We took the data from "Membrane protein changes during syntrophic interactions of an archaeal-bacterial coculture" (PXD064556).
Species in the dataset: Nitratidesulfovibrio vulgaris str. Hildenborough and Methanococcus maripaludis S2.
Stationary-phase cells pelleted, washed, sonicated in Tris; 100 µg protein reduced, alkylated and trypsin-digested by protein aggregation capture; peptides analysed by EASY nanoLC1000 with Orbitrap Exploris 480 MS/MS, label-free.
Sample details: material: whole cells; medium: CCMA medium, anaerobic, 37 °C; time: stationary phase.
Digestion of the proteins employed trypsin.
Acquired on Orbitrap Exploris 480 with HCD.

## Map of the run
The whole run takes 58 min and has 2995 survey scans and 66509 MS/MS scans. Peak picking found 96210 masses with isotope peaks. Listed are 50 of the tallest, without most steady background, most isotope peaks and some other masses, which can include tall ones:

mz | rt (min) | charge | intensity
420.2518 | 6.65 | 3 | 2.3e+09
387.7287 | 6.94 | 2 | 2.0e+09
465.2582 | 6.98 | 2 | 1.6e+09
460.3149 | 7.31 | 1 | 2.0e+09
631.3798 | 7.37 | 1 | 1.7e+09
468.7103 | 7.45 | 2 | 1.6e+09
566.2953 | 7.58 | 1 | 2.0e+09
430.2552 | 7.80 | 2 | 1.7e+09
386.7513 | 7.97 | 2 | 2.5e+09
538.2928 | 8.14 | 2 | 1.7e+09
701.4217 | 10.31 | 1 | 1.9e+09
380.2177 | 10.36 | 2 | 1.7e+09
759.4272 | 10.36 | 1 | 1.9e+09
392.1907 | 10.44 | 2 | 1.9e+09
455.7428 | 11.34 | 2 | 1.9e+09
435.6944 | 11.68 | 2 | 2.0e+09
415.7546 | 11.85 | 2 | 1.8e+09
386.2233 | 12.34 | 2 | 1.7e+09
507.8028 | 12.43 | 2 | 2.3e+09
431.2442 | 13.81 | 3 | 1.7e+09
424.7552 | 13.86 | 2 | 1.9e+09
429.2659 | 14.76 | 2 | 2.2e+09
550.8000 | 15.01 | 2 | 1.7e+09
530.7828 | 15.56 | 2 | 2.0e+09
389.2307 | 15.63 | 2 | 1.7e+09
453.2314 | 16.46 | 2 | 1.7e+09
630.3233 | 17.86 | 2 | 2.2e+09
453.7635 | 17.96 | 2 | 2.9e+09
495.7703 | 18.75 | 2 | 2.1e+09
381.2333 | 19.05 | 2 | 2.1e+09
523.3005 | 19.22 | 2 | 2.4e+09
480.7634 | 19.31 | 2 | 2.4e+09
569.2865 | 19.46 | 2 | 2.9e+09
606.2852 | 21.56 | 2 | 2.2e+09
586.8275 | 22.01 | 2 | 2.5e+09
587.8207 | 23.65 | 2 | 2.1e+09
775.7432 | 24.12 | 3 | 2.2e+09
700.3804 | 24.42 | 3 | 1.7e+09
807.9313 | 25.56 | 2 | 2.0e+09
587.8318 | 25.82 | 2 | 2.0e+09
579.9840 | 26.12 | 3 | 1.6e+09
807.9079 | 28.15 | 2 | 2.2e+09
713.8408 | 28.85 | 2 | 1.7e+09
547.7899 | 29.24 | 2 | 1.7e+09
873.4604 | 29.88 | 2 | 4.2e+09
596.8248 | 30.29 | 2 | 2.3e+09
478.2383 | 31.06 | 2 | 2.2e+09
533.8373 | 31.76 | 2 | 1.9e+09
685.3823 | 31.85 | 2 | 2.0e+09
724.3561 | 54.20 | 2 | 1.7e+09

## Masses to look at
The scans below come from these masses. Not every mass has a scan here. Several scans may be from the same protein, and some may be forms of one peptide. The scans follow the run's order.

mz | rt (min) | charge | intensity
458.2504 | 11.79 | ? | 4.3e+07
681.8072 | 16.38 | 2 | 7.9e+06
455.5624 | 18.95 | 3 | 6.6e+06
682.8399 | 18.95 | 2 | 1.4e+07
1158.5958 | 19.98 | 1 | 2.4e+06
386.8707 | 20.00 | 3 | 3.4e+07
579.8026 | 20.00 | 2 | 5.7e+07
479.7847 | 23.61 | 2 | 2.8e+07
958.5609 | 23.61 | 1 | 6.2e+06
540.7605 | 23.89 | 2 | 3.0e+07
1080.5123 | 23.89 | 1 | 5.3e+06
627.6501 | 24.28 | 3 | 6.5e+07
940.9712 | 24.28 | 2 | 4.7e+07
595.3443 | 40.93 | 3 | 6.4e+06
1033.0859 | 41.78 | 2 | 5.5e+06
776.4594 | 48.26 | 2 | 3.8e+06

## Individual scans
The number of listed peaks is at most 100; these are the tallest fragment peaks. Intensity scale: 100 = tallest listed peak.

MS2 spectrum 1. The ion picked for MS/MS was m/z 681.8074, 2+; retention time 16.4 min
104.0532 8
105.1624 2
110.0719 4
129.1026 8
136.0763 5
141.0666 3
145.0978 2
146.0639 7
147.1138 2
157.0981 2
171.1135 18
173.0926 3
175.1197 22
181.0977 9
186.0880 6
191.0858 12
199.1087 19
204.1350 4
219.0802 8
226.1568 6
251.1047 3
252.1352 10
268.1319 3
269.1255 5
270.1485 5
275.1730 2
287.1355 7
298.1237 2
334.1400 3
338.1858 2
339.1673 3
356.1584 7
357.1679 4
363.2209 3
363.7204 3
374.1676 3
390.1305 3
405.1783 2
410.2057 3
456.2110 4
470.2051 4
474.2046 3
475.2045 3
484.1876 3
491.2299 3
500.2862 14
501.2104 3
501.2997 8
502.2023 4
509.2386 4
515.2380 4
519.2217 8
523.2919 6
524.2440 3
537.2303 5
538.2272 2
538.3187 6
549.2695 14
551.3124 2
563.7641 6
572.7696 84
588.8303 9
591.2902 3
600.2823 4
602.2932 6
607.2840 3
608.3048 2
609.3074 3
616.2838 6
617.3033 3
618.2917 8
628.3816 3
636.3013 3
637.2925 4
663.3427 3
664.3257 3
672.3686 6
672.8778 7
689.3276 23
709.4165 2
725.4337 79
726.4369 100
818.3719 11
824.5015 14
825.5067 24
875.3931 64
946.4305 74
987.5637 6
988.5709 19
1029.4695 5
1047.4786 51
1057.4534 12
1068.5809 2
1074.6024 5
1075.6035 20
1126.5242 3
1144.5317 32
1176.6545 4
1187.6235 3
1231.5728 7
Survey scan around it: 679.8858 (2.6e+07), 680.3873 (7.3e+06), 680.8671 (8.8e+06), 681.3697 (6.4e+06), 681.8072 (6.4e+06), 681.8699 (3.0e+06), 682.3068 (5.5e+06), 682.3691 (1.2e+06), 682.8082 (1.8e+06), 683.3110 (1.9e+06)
Leading candidate: MSPTAGESTYYR, confident
Protein: DNA-directed RNA polymerase subunit Rpo5 (rpo5, P61519, Methanococcus maripaludis)
Fragment assignments: 572.7696 (y10++), 946.4305 (y8+), 875.3931 (y7+), 1047.4786 (y9+), 1144.5317 (y10+), 689.3276 (y5+), 175.1197 (y1+), 199.1087 (PT internal), 171.1135 (PT-CO internal), 191.0858 (a2+), 818.3719 (y6+), 252.1352 (PTA-H2O internal), 181.0977 (PT-H2O internal), 219.0802 (b2+), 104.0532 (Imm-M), 1231.5728 (y11+), 602.2932 (y4+), 616.2838 (y11++), 563.7641 (y10-H2O++), 1029.4695 (y9-H2O+), 136.0763 (Imm-Y), 270.1485 (PTA internal), 456.2110 (PTAGE internal), 515.2380 (y9-H2O++), 470.2051 (b5-H2O+), 173.0926 (TA internal), 607.2840 (y11-H2O++), 1126.5242 (y10-H2O+), 524.2440 (y9++), 338.1858 (y2+), 298.1237 (b3-H2O+), 145.0978 (TA-CO internal)
Likely also present: GGATSYVPKPIDR, 2+, precursor 680.87. Ions: 186.0880 (b3+), 287.1355 (b4+), 374.1676 (b5+), 500.2862 (y4+), 537.2303 (b6+), 628.3816 (y5+), 636.3013 (b7+), 725.4337 (y6+), 824.5015 (y7+), 987.5637 (y8+), 1074.6024 (y9+)

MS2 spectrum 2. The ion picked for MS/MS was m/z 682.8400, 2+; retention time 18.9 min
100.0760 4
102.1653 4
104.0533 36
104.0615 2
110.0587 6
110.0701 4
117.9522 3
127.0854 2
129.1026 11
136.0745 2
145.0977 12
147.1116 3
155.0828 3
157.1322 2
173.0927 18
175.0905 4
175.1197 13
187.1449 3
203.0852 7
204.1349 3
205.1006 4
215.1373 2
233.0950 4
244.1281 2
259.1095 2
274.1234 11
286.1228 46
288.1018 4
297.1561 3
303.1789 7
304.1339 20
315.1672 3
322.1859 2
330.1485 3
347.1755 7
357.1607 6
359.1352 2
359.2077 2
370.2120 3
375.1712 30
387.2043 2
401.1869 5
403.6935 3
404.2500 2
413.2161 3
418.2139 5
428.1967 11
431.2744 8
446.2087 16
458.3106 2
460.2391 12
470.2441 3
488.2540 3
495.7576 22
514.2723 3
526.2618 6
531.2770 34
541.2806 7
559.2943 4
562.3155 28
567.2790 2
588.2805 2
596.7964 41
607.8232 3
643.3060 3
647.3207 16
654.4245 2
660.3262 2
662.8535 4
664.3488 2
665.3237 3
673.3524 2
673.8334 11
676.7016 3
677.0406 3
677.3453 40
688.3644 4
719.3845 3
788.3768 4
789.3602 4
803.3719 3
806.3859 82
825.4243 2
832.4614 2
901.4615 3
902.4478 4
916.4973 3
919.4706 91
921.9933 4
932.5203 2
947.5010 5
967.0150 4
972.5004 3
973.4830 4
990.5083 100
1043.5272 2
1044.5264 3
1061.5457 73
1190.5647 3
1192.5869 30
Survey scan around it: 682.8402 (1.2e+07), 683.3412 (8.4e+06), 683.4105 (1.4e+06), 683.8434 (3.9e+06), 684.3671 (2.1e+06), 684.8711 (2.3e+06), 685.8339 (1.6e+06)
Leading candidate: ATMAALEDMKQR, confident
Protein: Indolepyruvate oxidoreductase subunit IorA (DVU_1951, Q72AP1, Nitratidesulfovibrio vulgaris)
Fragment assignments: 990.5083 (y8+), 919.4706 (y7+), 806.3859 (y6+), 1061.5457 (y9+), 286.1228 (b3-H2O+), 596.7964 (y10++), 677.3453 (y5+), 104.0533 (Imm-M), 531.2770 (y9++), 1192.5869 (y10+), 375.1712 (b4+), 562.3155 (y4+), 495.7576 (y8++), 304.1339 (b3+), 173.0927 (b2+), 446.2087 (b5+), 647.3207 (y11++), 175.1197 (y1+), 460.2391 (y7++), 145.0977 (a2+), 428.1967 (b5-H2O+), 274.1234 (MAA internal), 673.8334 (precursor-H2O++), 431.2744 (y3+), 303.1789 (y2+), 347.1755 (a4+), 541.2806 (b6-H2O+), 203.0852 (MA internal), 357.1607 (b4-H2O+), 418.2139 (a5+), 175.0905 (MA-CO internal), 788.3768 (y6-H2O+), 559.2943 (b6+), 233.0950 (TM internal), 973.4830 (y8-NH3+), 789.3602 (y6-NH3+), 902.4478 (y7-NH3+), 205.1006 (TM-CO internal), 1044.5264 (y9-NH3+), 155.0828 (b2-H2O+), 972.5004 (y8-H2O+), 901.4615 (y7-H2O+), 403.6935 (y6++), 1190.5647 (b11+), 588.2805 (y10-NH3++), 1043.5272 (y9-H2O+)

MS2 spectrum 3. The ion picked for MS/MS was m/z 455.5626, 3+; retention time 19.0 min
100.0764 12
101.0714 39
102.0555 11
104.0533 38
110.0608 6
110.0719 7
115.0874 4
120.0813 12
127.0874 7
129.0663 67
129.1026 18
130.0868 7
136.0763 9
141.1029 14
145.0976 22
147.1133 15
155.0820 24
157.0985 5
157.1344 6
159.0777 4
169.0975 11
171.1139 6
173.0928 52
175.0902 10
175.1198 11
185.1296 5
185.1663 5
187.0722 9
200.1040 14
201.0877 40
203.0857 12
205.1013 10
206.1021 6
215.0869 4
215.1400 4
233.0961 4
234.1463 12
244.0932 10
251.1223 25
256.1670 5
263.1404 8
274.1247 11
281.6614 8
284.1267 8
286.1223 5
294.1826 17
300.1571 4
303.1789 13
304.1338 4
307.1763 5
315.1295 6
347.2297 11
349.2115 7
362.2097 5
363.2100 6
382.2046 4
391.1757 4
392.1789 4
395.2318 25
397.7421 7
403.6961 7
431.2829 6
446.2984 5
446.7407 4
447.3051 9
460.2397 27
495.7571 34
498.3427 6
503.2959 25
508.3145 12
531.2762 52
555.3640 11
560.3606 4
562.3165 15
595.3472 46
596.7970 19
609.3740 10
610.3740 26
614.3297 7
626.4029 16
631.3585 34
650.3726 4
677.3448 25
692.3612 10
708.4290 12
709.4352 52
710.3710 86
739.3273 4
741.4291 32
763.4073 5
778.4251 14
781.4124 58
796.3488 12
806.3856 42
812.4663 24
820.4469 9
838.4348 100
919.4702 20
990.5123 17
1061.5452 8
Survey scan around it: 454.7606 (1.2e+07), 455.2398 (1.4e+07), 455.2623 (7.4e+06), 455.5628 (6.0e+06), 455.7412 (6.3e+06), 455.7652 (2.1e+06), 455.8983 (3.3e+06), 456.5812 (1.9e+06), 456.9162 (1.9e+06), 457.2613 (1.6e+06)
The same neutral mass as scan 2, in a different charge state and at about the same time. Recurring here: that scan's y6++, y7+, y7++, y8+, y8++, y9+, y9++ and y10++.
Leading candidate: ATMAALEDMKQR, confident
Protein: Indolepyruvate oxidoreductase subunit IorA (DVU_1951, Q72AP1, Nitratidesulfovibrio vulgaris)
Fragment assignments: 173.0928 (b2+), 531.2762 (y9++), 806.3856 (y6+), 101.0714 (Imm-Q), 104.0533 (Imm-M), 495.7571 (y8++), 460.2397 (y7++), 677.3448 (y5+), 155.0820 (b2-H2O+), 145.0976 (a2+), 919.4702 (y7+), 596.7970 (y10++), 990.5123 (y8+), 562.3165 (y4+), 303.1789 (y2+), 175.1198 (y1+), 102.0555 (Imm-E), 274.1247 (MAA internal), 1061.5452 (y9+), 281.6614 (y4++), 403.6961 (y6++), 256.1670 (AAL internal), 286.1223 (b3-H2O+), 304.1338 (b3+)
Likely also present: AGADSLTFK, 2+, precursor 455.24. Ions: 129.0663 (b2+), 147.1133 (y1+), 200.1040 (b3+), 294.1826 (y2+), 315.1295 (b4+), 395.2318 (y3+), 508.3145 (y4+), 595.3472 (y5+), 710.3710 (y6+), 781.4124 (y7+), 838.4348 (y8+)

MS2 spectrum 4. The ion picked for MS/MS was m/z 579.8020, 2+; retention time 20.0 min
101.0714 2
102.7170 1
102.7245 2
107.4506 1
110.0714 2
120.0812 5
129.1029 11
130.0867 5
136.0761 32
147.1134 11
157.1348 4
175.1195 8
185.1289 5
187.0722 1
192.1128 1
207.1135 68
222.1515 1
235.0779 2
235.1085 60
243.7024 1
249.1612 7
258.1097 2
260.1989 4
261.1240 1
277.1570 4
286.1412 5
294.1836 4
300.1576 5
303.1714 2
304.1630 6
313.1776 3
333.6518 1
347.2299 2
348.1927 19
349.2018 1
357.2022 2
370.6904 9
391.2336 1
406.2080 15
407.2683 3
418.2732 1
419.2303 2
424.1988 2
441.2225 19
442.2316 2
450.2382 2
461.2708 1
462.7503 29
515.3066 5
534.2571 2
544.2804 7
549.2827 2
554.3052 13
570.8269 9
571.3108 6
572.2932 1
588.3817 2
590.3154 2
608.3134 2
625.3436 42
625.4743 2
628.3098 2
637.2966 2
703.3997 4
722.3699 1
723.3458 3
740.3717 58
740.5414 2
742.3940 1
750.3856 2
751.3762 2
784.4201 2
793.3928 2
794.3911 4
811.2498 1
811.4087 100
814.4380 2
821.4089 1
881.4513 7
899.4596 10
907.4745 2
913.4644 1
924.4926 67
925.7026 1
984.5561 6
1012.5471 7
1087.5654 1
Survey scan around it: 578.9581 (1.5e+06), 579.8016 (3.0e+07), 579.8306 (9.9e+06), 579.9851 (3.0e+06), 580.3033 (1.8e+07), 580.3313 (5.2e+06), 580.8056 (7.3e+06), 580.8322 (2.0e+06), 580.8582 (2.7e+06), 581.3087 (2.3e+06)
Leading candidate: AYLADALHER, confident
Protein: Indolepyruvate oxidoreductase subunit IorA (DVU_1951, Q72AP1, Nitratidesulfovibrio vulgaris)
Fragment assignments: 811.4087 (y7+), 207.1135 (a2+), 924.4926 (y8+), 235.1085 (b2+), 740.3717 (y6+), 625.3436 (y5+), 136.0761 (Imm-Y), 462.7503 (y8++), 441.2225 (y3+), 348.1927 (b3+), 406.2080 (y7++), 554.3052 (y4+), 370.6904 (y6++), 175.1195 (y1+), 544.2804 (y9++), 249.1612 (YL-CO internal), 304.1630 (y2+), 185.1289 (LA internal), 300.1576 (LAD internal), 277.1570 (YL internal), 157.1348 (LA-CO internal), 723.3458 (y6-NH3+), 313.1776 (y5++), 907.4745 (y8-NH3+), 110.0714 (Imm-H), 258.1097 (ADA internal), 419.2303 (b4+), 424.1988 (y3-NH3+), 793.3928 (y7-H2O+), 608.3134 (y5-NH3+), 534.2571 (b5+), 1087.5654 (y9+), 391.2336 (a4+)
Likely also present: EGRLDGIASLK, 2+, precursor 579.83. Ions: 147.1134 (y1+), 187.0722 (b2+), 260.1989 (y2+), 347.2299 (y3+), 628.3098 (b6+), 703.3997 (y7+), 899.4596 (b9+), 1012.5471 (b10+)

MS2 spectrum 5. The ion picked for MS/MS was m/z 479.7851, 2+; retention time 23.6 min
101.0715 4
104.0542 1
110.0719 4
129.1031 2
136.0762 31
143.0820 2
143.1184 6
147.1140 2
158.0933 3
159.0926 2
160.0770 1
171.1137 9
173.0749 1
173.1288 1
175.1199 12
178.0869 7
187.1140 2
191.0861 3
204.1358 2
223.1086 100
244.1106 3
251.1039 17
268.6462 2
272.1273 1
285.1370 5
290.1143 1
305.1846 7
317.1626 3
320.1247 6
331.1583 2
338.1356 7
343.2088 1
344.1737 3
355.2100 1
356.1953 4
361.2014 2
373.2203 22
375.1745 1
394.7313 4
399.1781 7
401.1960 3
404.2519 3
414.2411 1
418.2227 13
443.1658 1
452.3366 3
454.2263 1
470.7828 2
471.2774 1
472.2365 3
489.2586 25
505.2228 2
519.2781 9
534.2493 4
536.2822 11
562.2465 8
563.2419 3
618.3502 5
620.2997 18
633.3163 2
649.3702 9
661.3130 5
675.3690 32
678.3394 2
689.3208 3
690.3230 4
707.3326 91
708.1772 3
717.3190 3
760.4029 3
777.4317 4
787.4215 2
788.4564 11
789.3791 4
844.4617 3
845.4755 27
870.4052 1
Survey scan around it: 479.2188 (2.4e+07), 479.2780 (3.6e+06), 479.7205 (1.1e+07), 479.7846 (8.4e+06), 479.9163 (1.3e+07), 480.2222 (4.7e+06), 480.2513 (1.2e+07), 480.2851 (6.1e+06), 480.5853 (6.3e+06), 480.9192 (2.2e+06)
Leading candidate: LGLGVDVTGK, confident
Protein: Indolepyruvate oxidoreductase subunit IorA (DVU_1951, Q72AP1, Nitratidesulfovibrio vulgaris)
Fragment assignments: 675.3690 (y7+), 845.4755 (y9+), 788.4564 (y8+), 519.2781 (y5+), 171.1137 (b2+), 305.1846 (y3+), 143.1184 (a2+), 618.3502 (y6+), 394.7313 (y8++), 404.2519 (y4+), 204.1358 (y2+), 470.7828 (precursor-H2O++), 129.1031 (y1-H2O+), 147.1140 (y1+), 414.2411 (y9-H2O++), 471.2774 (precursor-NH3++)
Likely also present: FHNYVQLYPTR, 3+, precursor 479.92. Ions: 175.1199 (y1+), 285.1370 (b2+), 373.2203 (y3+), 399.1781 (b3+), 536.2822 (y4+), 562.2465 (b4+), 649.3702 (y5+), 661.3130 (b5+), 777.4317 (y6+)

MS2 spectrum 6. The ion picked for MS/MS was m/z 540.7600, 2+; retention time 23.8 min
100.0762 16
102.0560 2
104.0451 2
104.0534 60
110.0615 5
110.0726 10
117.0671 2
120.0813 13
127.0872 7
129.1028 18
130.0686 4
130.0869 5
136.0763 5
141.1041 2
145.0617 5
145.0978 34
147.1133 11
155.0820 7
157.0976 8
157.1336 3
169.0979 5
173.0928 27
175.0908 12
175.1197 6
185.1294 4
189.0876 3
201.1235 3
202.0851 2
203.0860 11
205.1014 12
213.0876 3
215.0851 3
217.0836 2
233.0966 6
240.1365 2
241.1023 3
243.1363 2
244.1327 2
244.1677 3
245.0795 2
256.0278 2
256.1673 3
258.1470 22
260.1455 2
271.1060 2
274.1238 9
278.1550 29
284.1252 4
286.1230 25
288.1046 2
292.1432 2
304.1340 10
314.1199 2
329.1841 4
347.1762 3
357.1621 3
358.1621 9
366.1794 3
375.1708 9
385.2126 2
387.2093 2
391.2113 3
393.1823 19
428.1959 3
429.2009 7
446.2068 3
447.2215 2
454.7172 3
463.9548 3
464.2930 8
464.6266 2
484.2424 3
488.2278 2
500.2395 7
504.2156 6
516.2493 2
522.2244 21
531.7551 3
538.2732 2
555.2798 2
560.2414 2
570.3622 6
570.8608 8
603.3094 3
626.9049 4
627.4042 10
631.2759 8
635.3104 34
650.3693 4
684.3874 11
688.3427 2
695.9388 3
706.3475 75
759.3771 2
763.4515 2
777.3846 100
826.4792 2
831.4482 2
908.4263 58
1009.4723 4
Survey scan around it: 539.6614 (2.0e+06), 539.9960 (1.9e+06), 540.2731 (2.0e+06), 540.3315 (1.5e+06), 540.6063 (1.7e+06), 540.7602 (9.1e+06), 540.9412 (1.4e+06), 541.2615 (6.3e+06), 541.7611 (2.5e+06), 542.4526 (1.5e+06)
Relative to scan 2, the neutral mass is about 284.16 Da lighter. Recurring here: that scan's b2+, b3+, b4+ and b5+. Moved by the same mass: scan 2's y3+ to 147.1133 (y1+ here), y4+ to 278.1550 (y2+ here), y5+ to 393.1823 (y3+ here), y6+ to 522.2244 (y4+ here), y7+ to 635.3104 (y5+ here).
Leading candidate: ATMAALEDMK, confident
Protein: Indolepyruvate oxidoreductase subunit IorA (DVU_1951, Q72AP1, Nitratidesulfovibrio vulgaris)
Fragment assignments: 777.3846 (y7+), 706.3475 (y6+), 104.0534 (Imm-M), 908.4263 (y8+), 145.0978 (a2+), 635.3104 (y5+), 278.1550 (y2+), 173.0928 (b2+), 286.1230 (b3-H2O+), 522.2244 (y4+), 393.1823 (y3+), 129.1028 (y1-H2O+), 175.0908 (MA-CO internal), 205.1014 (TM-CO internal), 203.0860 (MA internal), 147.1133 (y1+), 304.1340 (b3+), 375.1708 (b4+), 274.1238 (MAA internal), 358.1621 (LED internal), 429.2009 (ALED internal), 155.0820 (b2-H2O+), 504.2156 (y4-H2O+), 233.0966 (TM internal), 130.0869 (y1-NH3+), 1009.4723 (y9+), 185.1294 (AL internal), 256.1673 (AAL internal), 215.0851 (TM-H2O internal), 454.7172 (y8++), 531.7551 (precursor-H2O++), 157.1336 (AL-CO internal), 428.1959 (b5-H2O+), 357.1621 (b4-H2O+), 446.2068 (b5+), 347.1762 (a4+), 217.0836 (ED-CO internal), 245.0795 (ED internal), 243.1363 (LE internal), 102.0560 (Imm-E), 260.1455 (y2-H2O+), 387.2093 (MAAL internal), 759.3771 (y7-H2O+), 385.2126 (AALE internal), 688.3427 (b7+)

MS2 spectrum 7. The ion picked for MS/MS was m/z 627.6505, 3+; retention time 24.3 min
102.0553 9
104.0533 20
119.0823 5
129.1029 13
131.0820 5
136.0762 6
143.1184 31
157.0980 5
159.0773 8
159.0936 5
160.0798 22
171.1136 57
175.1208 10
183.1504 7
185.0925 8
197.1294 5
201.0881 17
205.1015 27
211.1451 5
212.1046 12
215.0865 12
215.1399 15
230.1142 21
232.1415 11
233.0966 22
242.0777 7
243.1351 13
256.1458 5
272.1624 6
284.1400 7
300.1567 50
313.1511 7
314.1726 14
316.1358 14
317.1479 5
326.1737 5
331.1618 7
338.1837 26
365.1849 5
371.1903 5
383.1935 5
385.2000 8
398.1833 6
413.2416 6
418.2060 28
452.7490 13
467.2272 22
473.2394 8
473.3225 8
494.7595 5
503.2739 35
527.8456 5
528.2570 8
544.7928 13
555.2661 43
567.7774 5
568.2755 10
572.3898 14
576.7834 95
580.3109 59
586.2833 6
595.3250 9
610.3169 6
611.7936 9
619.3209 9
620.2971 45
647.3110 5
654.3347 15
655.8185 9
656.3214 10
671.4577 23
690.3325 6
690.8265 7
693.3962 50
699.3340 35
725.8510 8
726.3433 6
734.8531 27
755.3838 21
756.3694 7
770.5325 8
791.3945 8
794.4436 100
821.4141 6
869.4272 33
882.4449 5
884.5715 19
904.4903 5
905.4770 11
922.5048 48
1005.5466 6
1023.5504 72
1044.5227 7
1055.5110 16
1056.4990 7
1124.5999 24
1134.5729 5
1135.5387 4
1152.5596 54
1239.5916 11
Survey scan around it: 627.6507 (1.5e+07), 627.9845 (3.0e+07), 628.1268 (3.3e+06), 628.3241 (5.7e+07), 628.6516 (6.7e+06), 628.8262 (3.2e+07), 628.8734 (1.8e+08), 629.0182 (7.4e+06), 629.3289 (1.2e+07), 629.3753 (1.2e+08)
Leading candidate: VAELASASPWNTVHGEGR, confident
Protein: Indolepyruvate oxidoreductase subunit IorA (DVU_1951, Q72AP1, Nitratidesulfovibrio vulgaris)
Fragment assignments: 576.7834 (y10++), 171.1136 (b2+), 1152.5596 (y10+), 300.1567 (b3+), 620.2971 (y11++), 555.2661 (y5+), 699.3340 (y13++), 869.4272 (y8+), 143.1184 (a2+), 418.2060 (y4+), 734.8531 (y14++), 230.1142 (ASA internal), 755.3838 (y7+), 201.0881 (AE internal), 1055.5110 (y9+), 654.3347 (y6+), 215.1399 (EL-CO internal), 314.1726 (AEL internal), 243.1351 (EL internal), 212.1046 (ASA-H2O internal), 232.1415 (y2+), 1239.5916 (y11+), 175.1208 (y1+), 656.3214 (y12++ 13C), 568.2755 (y10-NH3++), 102.0553 (Imm-E), 655.8185 (y12++), 791.3945 (y15++), 528.2570 (y9++), 159.0773 (AS internal), 185.0925 (SP internal), 725.8510 (y14-H2O++), 690.8265 (y13-NH3++), 284.1400 (PW internal), 413.2416 (b4+), 690.3325 (y13-H2O++), 726.3433 (y14-NH3++), 272.1624 (a3+), 398.1833 (PWN internal), 317.1479 (ASAS internal), 131.0820 (AS-CO internal), 256.1458 (PW-CO internal), 157.0980 (SP-CO internal), 159.0936 (Imm-W), 567.7774 (y10-H2O++), 647.3110 (y12-NH3++), 1135.5387 (y10-NH3+)
Likely also present: MTTQTIIEYR, 2+, precursor 628.32. Ions: 233.0966 (b2+), 338.1837 (y2+), 467.2272 (y3+), 580.3109 (y4+), 693.3962 (y5+), 794.4436 (y6+), 922.5048 (y7+), 1023.5504 (y8+), 1124.5999 (y9+)

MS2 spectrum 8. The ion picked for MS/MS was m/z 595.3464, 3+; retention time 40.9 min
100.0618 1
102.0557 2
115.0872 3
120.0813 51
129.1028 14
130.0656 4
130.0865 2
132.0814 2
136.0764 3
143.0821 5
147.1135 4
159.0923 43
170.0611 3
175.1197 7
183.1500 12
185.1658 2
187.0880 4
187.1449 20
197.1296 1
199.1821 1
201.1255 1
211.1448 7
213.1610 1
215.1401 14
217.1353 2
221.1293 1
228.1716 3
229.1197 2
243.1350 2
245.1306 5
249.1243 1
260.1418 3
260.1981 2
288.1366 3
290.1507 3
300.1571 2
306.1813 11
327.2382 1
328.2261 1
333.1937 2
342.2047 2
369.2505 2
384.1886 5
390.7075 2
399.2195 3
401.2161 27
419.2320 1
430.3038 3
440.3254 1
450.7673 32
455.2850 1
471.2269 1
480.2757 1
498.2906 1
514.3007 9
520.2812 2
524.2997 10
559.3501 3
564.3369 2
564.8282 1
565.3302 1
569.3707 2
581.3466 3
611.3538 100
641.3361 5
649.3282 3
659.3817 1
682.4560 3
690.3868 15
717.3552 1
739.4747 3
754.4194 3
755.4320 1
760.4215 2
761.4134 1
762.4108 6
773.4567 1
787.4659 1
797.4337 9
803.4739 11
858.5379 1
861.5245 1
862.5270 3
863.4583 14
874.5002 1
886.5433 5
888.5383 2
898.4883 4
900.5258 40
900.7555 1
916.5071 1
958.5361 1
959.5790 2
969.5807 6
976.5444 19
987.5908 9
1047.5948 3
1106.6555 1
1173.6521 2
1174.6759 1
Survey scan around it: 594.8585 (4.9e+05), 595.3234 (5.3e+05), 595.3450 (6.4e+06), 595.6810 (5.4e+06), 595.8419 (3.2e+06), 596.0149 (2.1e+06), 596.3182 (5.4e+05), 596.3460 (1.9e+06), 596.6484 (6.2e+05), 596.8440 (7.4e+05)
Leading candidate: VKVLELGFTWPLPER, confident
Protein: Indolepyruvate oxidoreductase subunit IorA (DVU_1951, Q72AP1, Nitratidesulfovibrio vulgaris)
Fragment assignments: 611.3538 (y5+), 120.0813 (Imm-F), 159.0923 (Imm-W), 401.2161 (y3+), 215.1401 (LE-CO internal), 306.1813 (y5++), 987.5908 (b9+), 797.4337 (y6+), 514.3007 (y4+), 211.1448 (b2-NH3+), 175.1197 (y1+), 969.5807 (b9-H2O+), 384.1886 (y3-NH3+), 886.5433 (b8+), 898.4883 (y7+), 288.1366 (TW internal), 739.4747 (b7+), 228.1716 (b2+), 682.4560 (b6+), 399.2195 (y6++), 260.1418 (TW-CO internal), 342.2047 (VLE internal), 390.7075 (y6-NH3++), 569.3707 (b5+), 243.1350 (LE internal), 185.1658 (VL-CO internal), 300.1571 (ELG internal), 102.0557 (Imm-E), 221.1293 (FT-CO internal), 249.1243 (FT internal), 440.3254 (b4+), 213.1610 (VL internal), 419.2320 (LGFT internal), 455.2850 (VLEL internal), 327.2382 (b3+)
Likely also present: AAFPLMEGLIK, 2+, precursor 595.34. Ions: 143.0821 (b2+), 147.1135 (y1+), 260.1981 (y2+), 290.1507 (b3+), 430.3038 (y4+), 559.3501 (y5+), 690.3868 (y6+), 803.4739 (y7+), 900.5258 (y8+), 1047.5948 (y9+)

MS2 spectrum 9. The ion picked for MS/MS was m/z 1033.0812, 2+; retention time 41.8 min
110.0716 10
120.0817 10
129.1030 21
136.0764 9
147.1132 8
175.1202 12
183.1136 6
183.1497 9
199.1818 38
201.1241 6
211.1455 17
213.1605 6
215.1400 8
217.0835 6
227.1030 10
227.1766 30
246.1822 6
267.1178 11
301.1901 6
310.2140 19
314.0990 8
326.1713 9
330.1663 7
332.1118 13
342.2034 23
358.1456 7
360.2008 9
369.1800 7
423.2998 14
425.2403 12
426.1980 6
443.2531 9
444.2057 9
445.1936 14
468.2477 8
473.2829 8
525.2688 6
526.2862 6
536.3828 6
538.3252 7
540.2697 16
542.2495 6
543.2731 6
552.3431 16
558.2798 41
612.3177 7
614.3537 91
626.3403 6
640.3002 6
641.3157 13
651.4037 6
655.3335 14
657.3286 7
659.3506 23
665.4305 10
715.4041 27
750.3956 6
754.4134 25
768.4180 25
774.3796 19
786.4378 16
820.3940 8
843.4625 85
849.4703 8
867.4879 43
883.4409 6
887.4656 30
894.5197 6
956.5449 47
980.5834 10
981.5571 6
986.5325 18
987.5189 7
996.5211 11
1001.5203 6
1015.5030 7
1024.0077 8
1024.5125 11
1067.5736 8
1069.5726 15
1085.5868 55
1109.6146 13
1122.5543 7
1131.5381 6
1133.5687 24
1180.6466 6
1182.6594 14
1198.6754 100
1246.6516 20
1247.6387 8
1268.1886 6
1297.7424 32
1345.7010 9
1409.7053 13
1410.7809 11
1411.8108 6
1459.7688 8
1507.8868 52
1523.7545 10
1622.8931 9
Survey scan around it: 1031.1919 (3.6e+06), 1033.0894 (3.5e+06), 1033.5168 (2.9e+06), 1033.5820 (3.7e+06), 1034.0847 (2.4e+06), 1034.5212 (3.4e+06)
Leading candidate: LLDTDPLVLEIGATPGDVVK, confident
Protein: DNA-directed RNA polymerase subunit Rpo5 (rpo5, P61519, Methanococcus maripaludis)
Fragment assignments: 1198.6754 (y12+), 614.3537 (y6+), 843.4625 (y9+), 1085.5868 (y11+), 1507.8868 (y15+), 956.5449 (y10+), 867.4879 (b8+), 558.2798 (b5+), 199.1818 (a2+), 1297.7424 (y13+), 227.1766 (b2+), 715.4041 (y7+), 768.4180 (b7+), 342.2034 (b3+), 129.1030 (y1-H2O+), 310.2140 (PLV internal), 211.1455 (PL internal), 540.2697 (b5-H2O+), 552.3431 (PLVLE internal), 786.4378 (y8+), 655.3335 (b6+), 423.2998 (PLVL internal), 445.1936 (LDTD internal), 1109.6146 (b10+), 332.1118 (DTD internal), 425.2403 (b4-H2O+), 665.4305 (PLVLEI internal), 326.1713 (DPL internal), 443.2531 (b4+), 183.1497 (PL-CO internal), 147.1132 (y1+), 1067.5736 (y11-H2O+), 468.2477 (PGDVV internal), 849.4703 (b8-H2O+), 314.0990 (DTD-H2O internal), 369.1800 (PGDV internal), 330.1663 (LDT internal), 246.1822 (y2+), 213.1605 (LV internal), 217.0835 (DT internal)
Likely also present: LTGGDVNYLM(ox)VLDGELGQR, 2+, precursor 1033.53. Ions: 175.1202 (y1+), 215.1400 (b2+), 360.2008 (y3+), 473.2829 (y4+), 657.3286 (b7+), 659.3506 (y6+), 774.3796 (y7+), 887.4656 (y8+), 986.5325 (y9+), 1133.5687 (y10+), 1246.6516 (y11+), 1523.7545 (y13+)

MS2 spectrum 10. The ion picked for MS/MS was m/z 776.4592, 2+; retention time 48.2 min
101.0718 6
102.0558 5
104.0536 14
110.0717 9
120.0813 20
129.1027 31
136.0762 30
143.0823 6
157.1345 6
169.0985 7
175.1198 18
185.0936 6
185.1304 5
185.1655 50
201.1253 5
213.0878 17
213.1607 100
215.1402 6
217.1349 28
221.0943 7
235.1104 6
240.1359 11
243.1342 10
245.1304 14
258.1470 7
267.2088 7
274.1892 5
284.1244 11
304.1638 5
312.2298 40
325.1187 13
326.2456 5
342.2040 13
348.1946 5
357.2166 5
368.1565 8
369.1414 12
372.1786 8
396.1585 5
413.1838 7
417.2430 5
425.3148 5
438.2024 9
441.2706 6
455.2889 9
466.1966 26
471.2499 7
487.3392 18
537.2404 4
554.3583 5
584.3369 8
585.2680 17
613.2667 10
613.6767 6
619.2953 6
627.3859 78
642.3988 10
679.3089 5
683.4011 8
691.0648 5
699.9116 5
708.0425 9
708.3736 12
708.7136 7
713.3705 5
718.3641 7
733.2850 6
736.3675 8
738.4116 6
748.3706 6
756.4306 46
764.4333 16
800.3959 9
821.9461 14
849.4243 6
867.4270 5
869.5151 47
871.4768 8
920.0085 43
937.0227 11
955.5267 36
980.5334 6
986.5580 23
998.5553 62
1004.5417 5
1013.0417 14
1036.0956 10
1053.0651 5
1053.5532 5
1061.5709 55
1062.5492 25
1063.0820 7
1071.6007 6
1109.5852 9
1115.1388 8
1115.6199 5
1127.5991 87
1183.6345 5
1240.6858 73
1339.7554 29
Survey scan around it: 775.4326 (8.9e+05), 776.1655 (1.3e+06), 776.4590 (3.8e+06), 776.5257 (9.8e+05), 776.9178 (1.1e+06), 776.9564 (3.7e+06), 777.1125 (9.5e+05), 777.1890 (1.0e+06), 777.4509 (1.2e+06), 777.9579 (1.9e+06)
Leading candidate: VLVLEELEPLLER, confident
Protein: Indolepyruvate oxidoreductase subunit IorA (DVU_1951, Q72AP1, Nitratidesulfovibrio vulgaris)
Fragment assignments: 213.1607 (b2+), 1127.5991 (y9+), 627.3859 (y5+), 1240.6858 (y10+), 998.5553 (y8+), 185.1655 (a2+), 869.5151 (y7+), 756.4306 (y6+), 312.2298 (b3+), 1339.7554 (y11+), 175.1198 (y1+), 342.2040 (VLE internal), 243.1342 (LE internal), 1109.5852 (y9-H2O+), 455.2889 (LVLE internal), 683.4011 (b6+), 372.1786 (LEE internal), 471.2499 (VLEE internal), 215.1402 (LE-CO internal), 738.4116 (y6-H2O+), 102.0558 (Imm-E), 554.3583 (b5+), 304.1638 (y2+), 425.3148 (b4+), 326.2456 (LVL internal)

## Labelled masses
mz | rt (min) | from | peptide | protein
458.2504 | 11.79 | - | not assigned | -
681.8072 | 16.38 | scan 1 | MSPTAGESTYYR | rpo5
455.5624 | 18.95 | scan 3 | ATMAALEDMKQR | Indolepyruvate oxidoreductase subunit IorA (Q72AP1)
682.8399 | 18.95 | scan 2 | ATMAALEDMKQR | Indolepyruvate oxidoreductase subunit IorA (Q72AP1)
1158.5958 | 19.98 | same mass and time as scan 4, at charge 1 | AYLADALHER | Indolepyruvate oxidoreductase subunit IorA (Q72AP1)
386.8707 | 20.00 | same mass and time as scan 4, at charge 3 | AYLADALHER | Indolepyruvate oxidoreductase subunit IorA (Q72AP1)
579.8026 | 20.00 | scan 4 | AYLADALHER | Indolepyruvate oxidoreductase subunit IorA (Q72AP1)
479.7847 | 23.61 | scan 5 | LGLGVDVTGK | Indolepyruvate oxidoreductase subunit IorA (Q72AP1)
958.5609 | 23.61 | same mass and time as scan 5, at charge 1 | LGLGVDVTGK | Indolepyruvate oxidoreductase subunit IorA (Q72AP1)
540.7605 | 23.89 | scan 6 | ATMAALEDMK | Indolepyruvate oxidoreductase subunit IorA (Q72AP1)
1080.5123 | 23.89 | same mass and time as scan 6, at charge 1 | ATMAALEDMK | Indolepyruvate oxidoreductase subunit IorA (Q72AP1)
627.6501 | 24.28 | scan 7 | VAELASASPWNTVHGEGR | Indolepyruvate oxidoreductase subunit IorA (Q72AP1)
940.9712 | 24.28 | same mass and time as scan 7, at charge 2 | VAELASASPWNTVHGEGR | Indolepyruvate oxidoreductase subunit IorA (Q72AP1)
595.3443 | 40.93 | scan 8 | VKVLELGFTWPLPER | Indolepyruvate oxidoreductase subunit IorA (Q72AP1)
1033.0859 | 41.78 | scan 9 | LLDTDPLVLEIGATPGDVVK | rpo5
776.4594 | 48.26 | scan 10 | VLVLEELEPLLER | Indolepyruvate oxidoreductase subunit IorA (Q72AP1)

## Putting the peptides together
- Scans 1 and 9: 2 peptides of DNA-directed RNA polymerase subunit Rpo5 (rpo5, P61519, Methanococcus maripaludis). These scans cover residues 37-56 and 60-71 of its 78 residues.
- Scans 2, 3, 4, 5, 6, 7, 8 and 10: 7 peptides of Indolepyruvate oxidoreductase subunit IorA (DVU_1951, Q72AP1, Nitratidesulfovibrio vulgaris). These scans cover residues 225-242, 253-262, 268-282, 294-306, 315-324 and 522-533 of its 616 residues.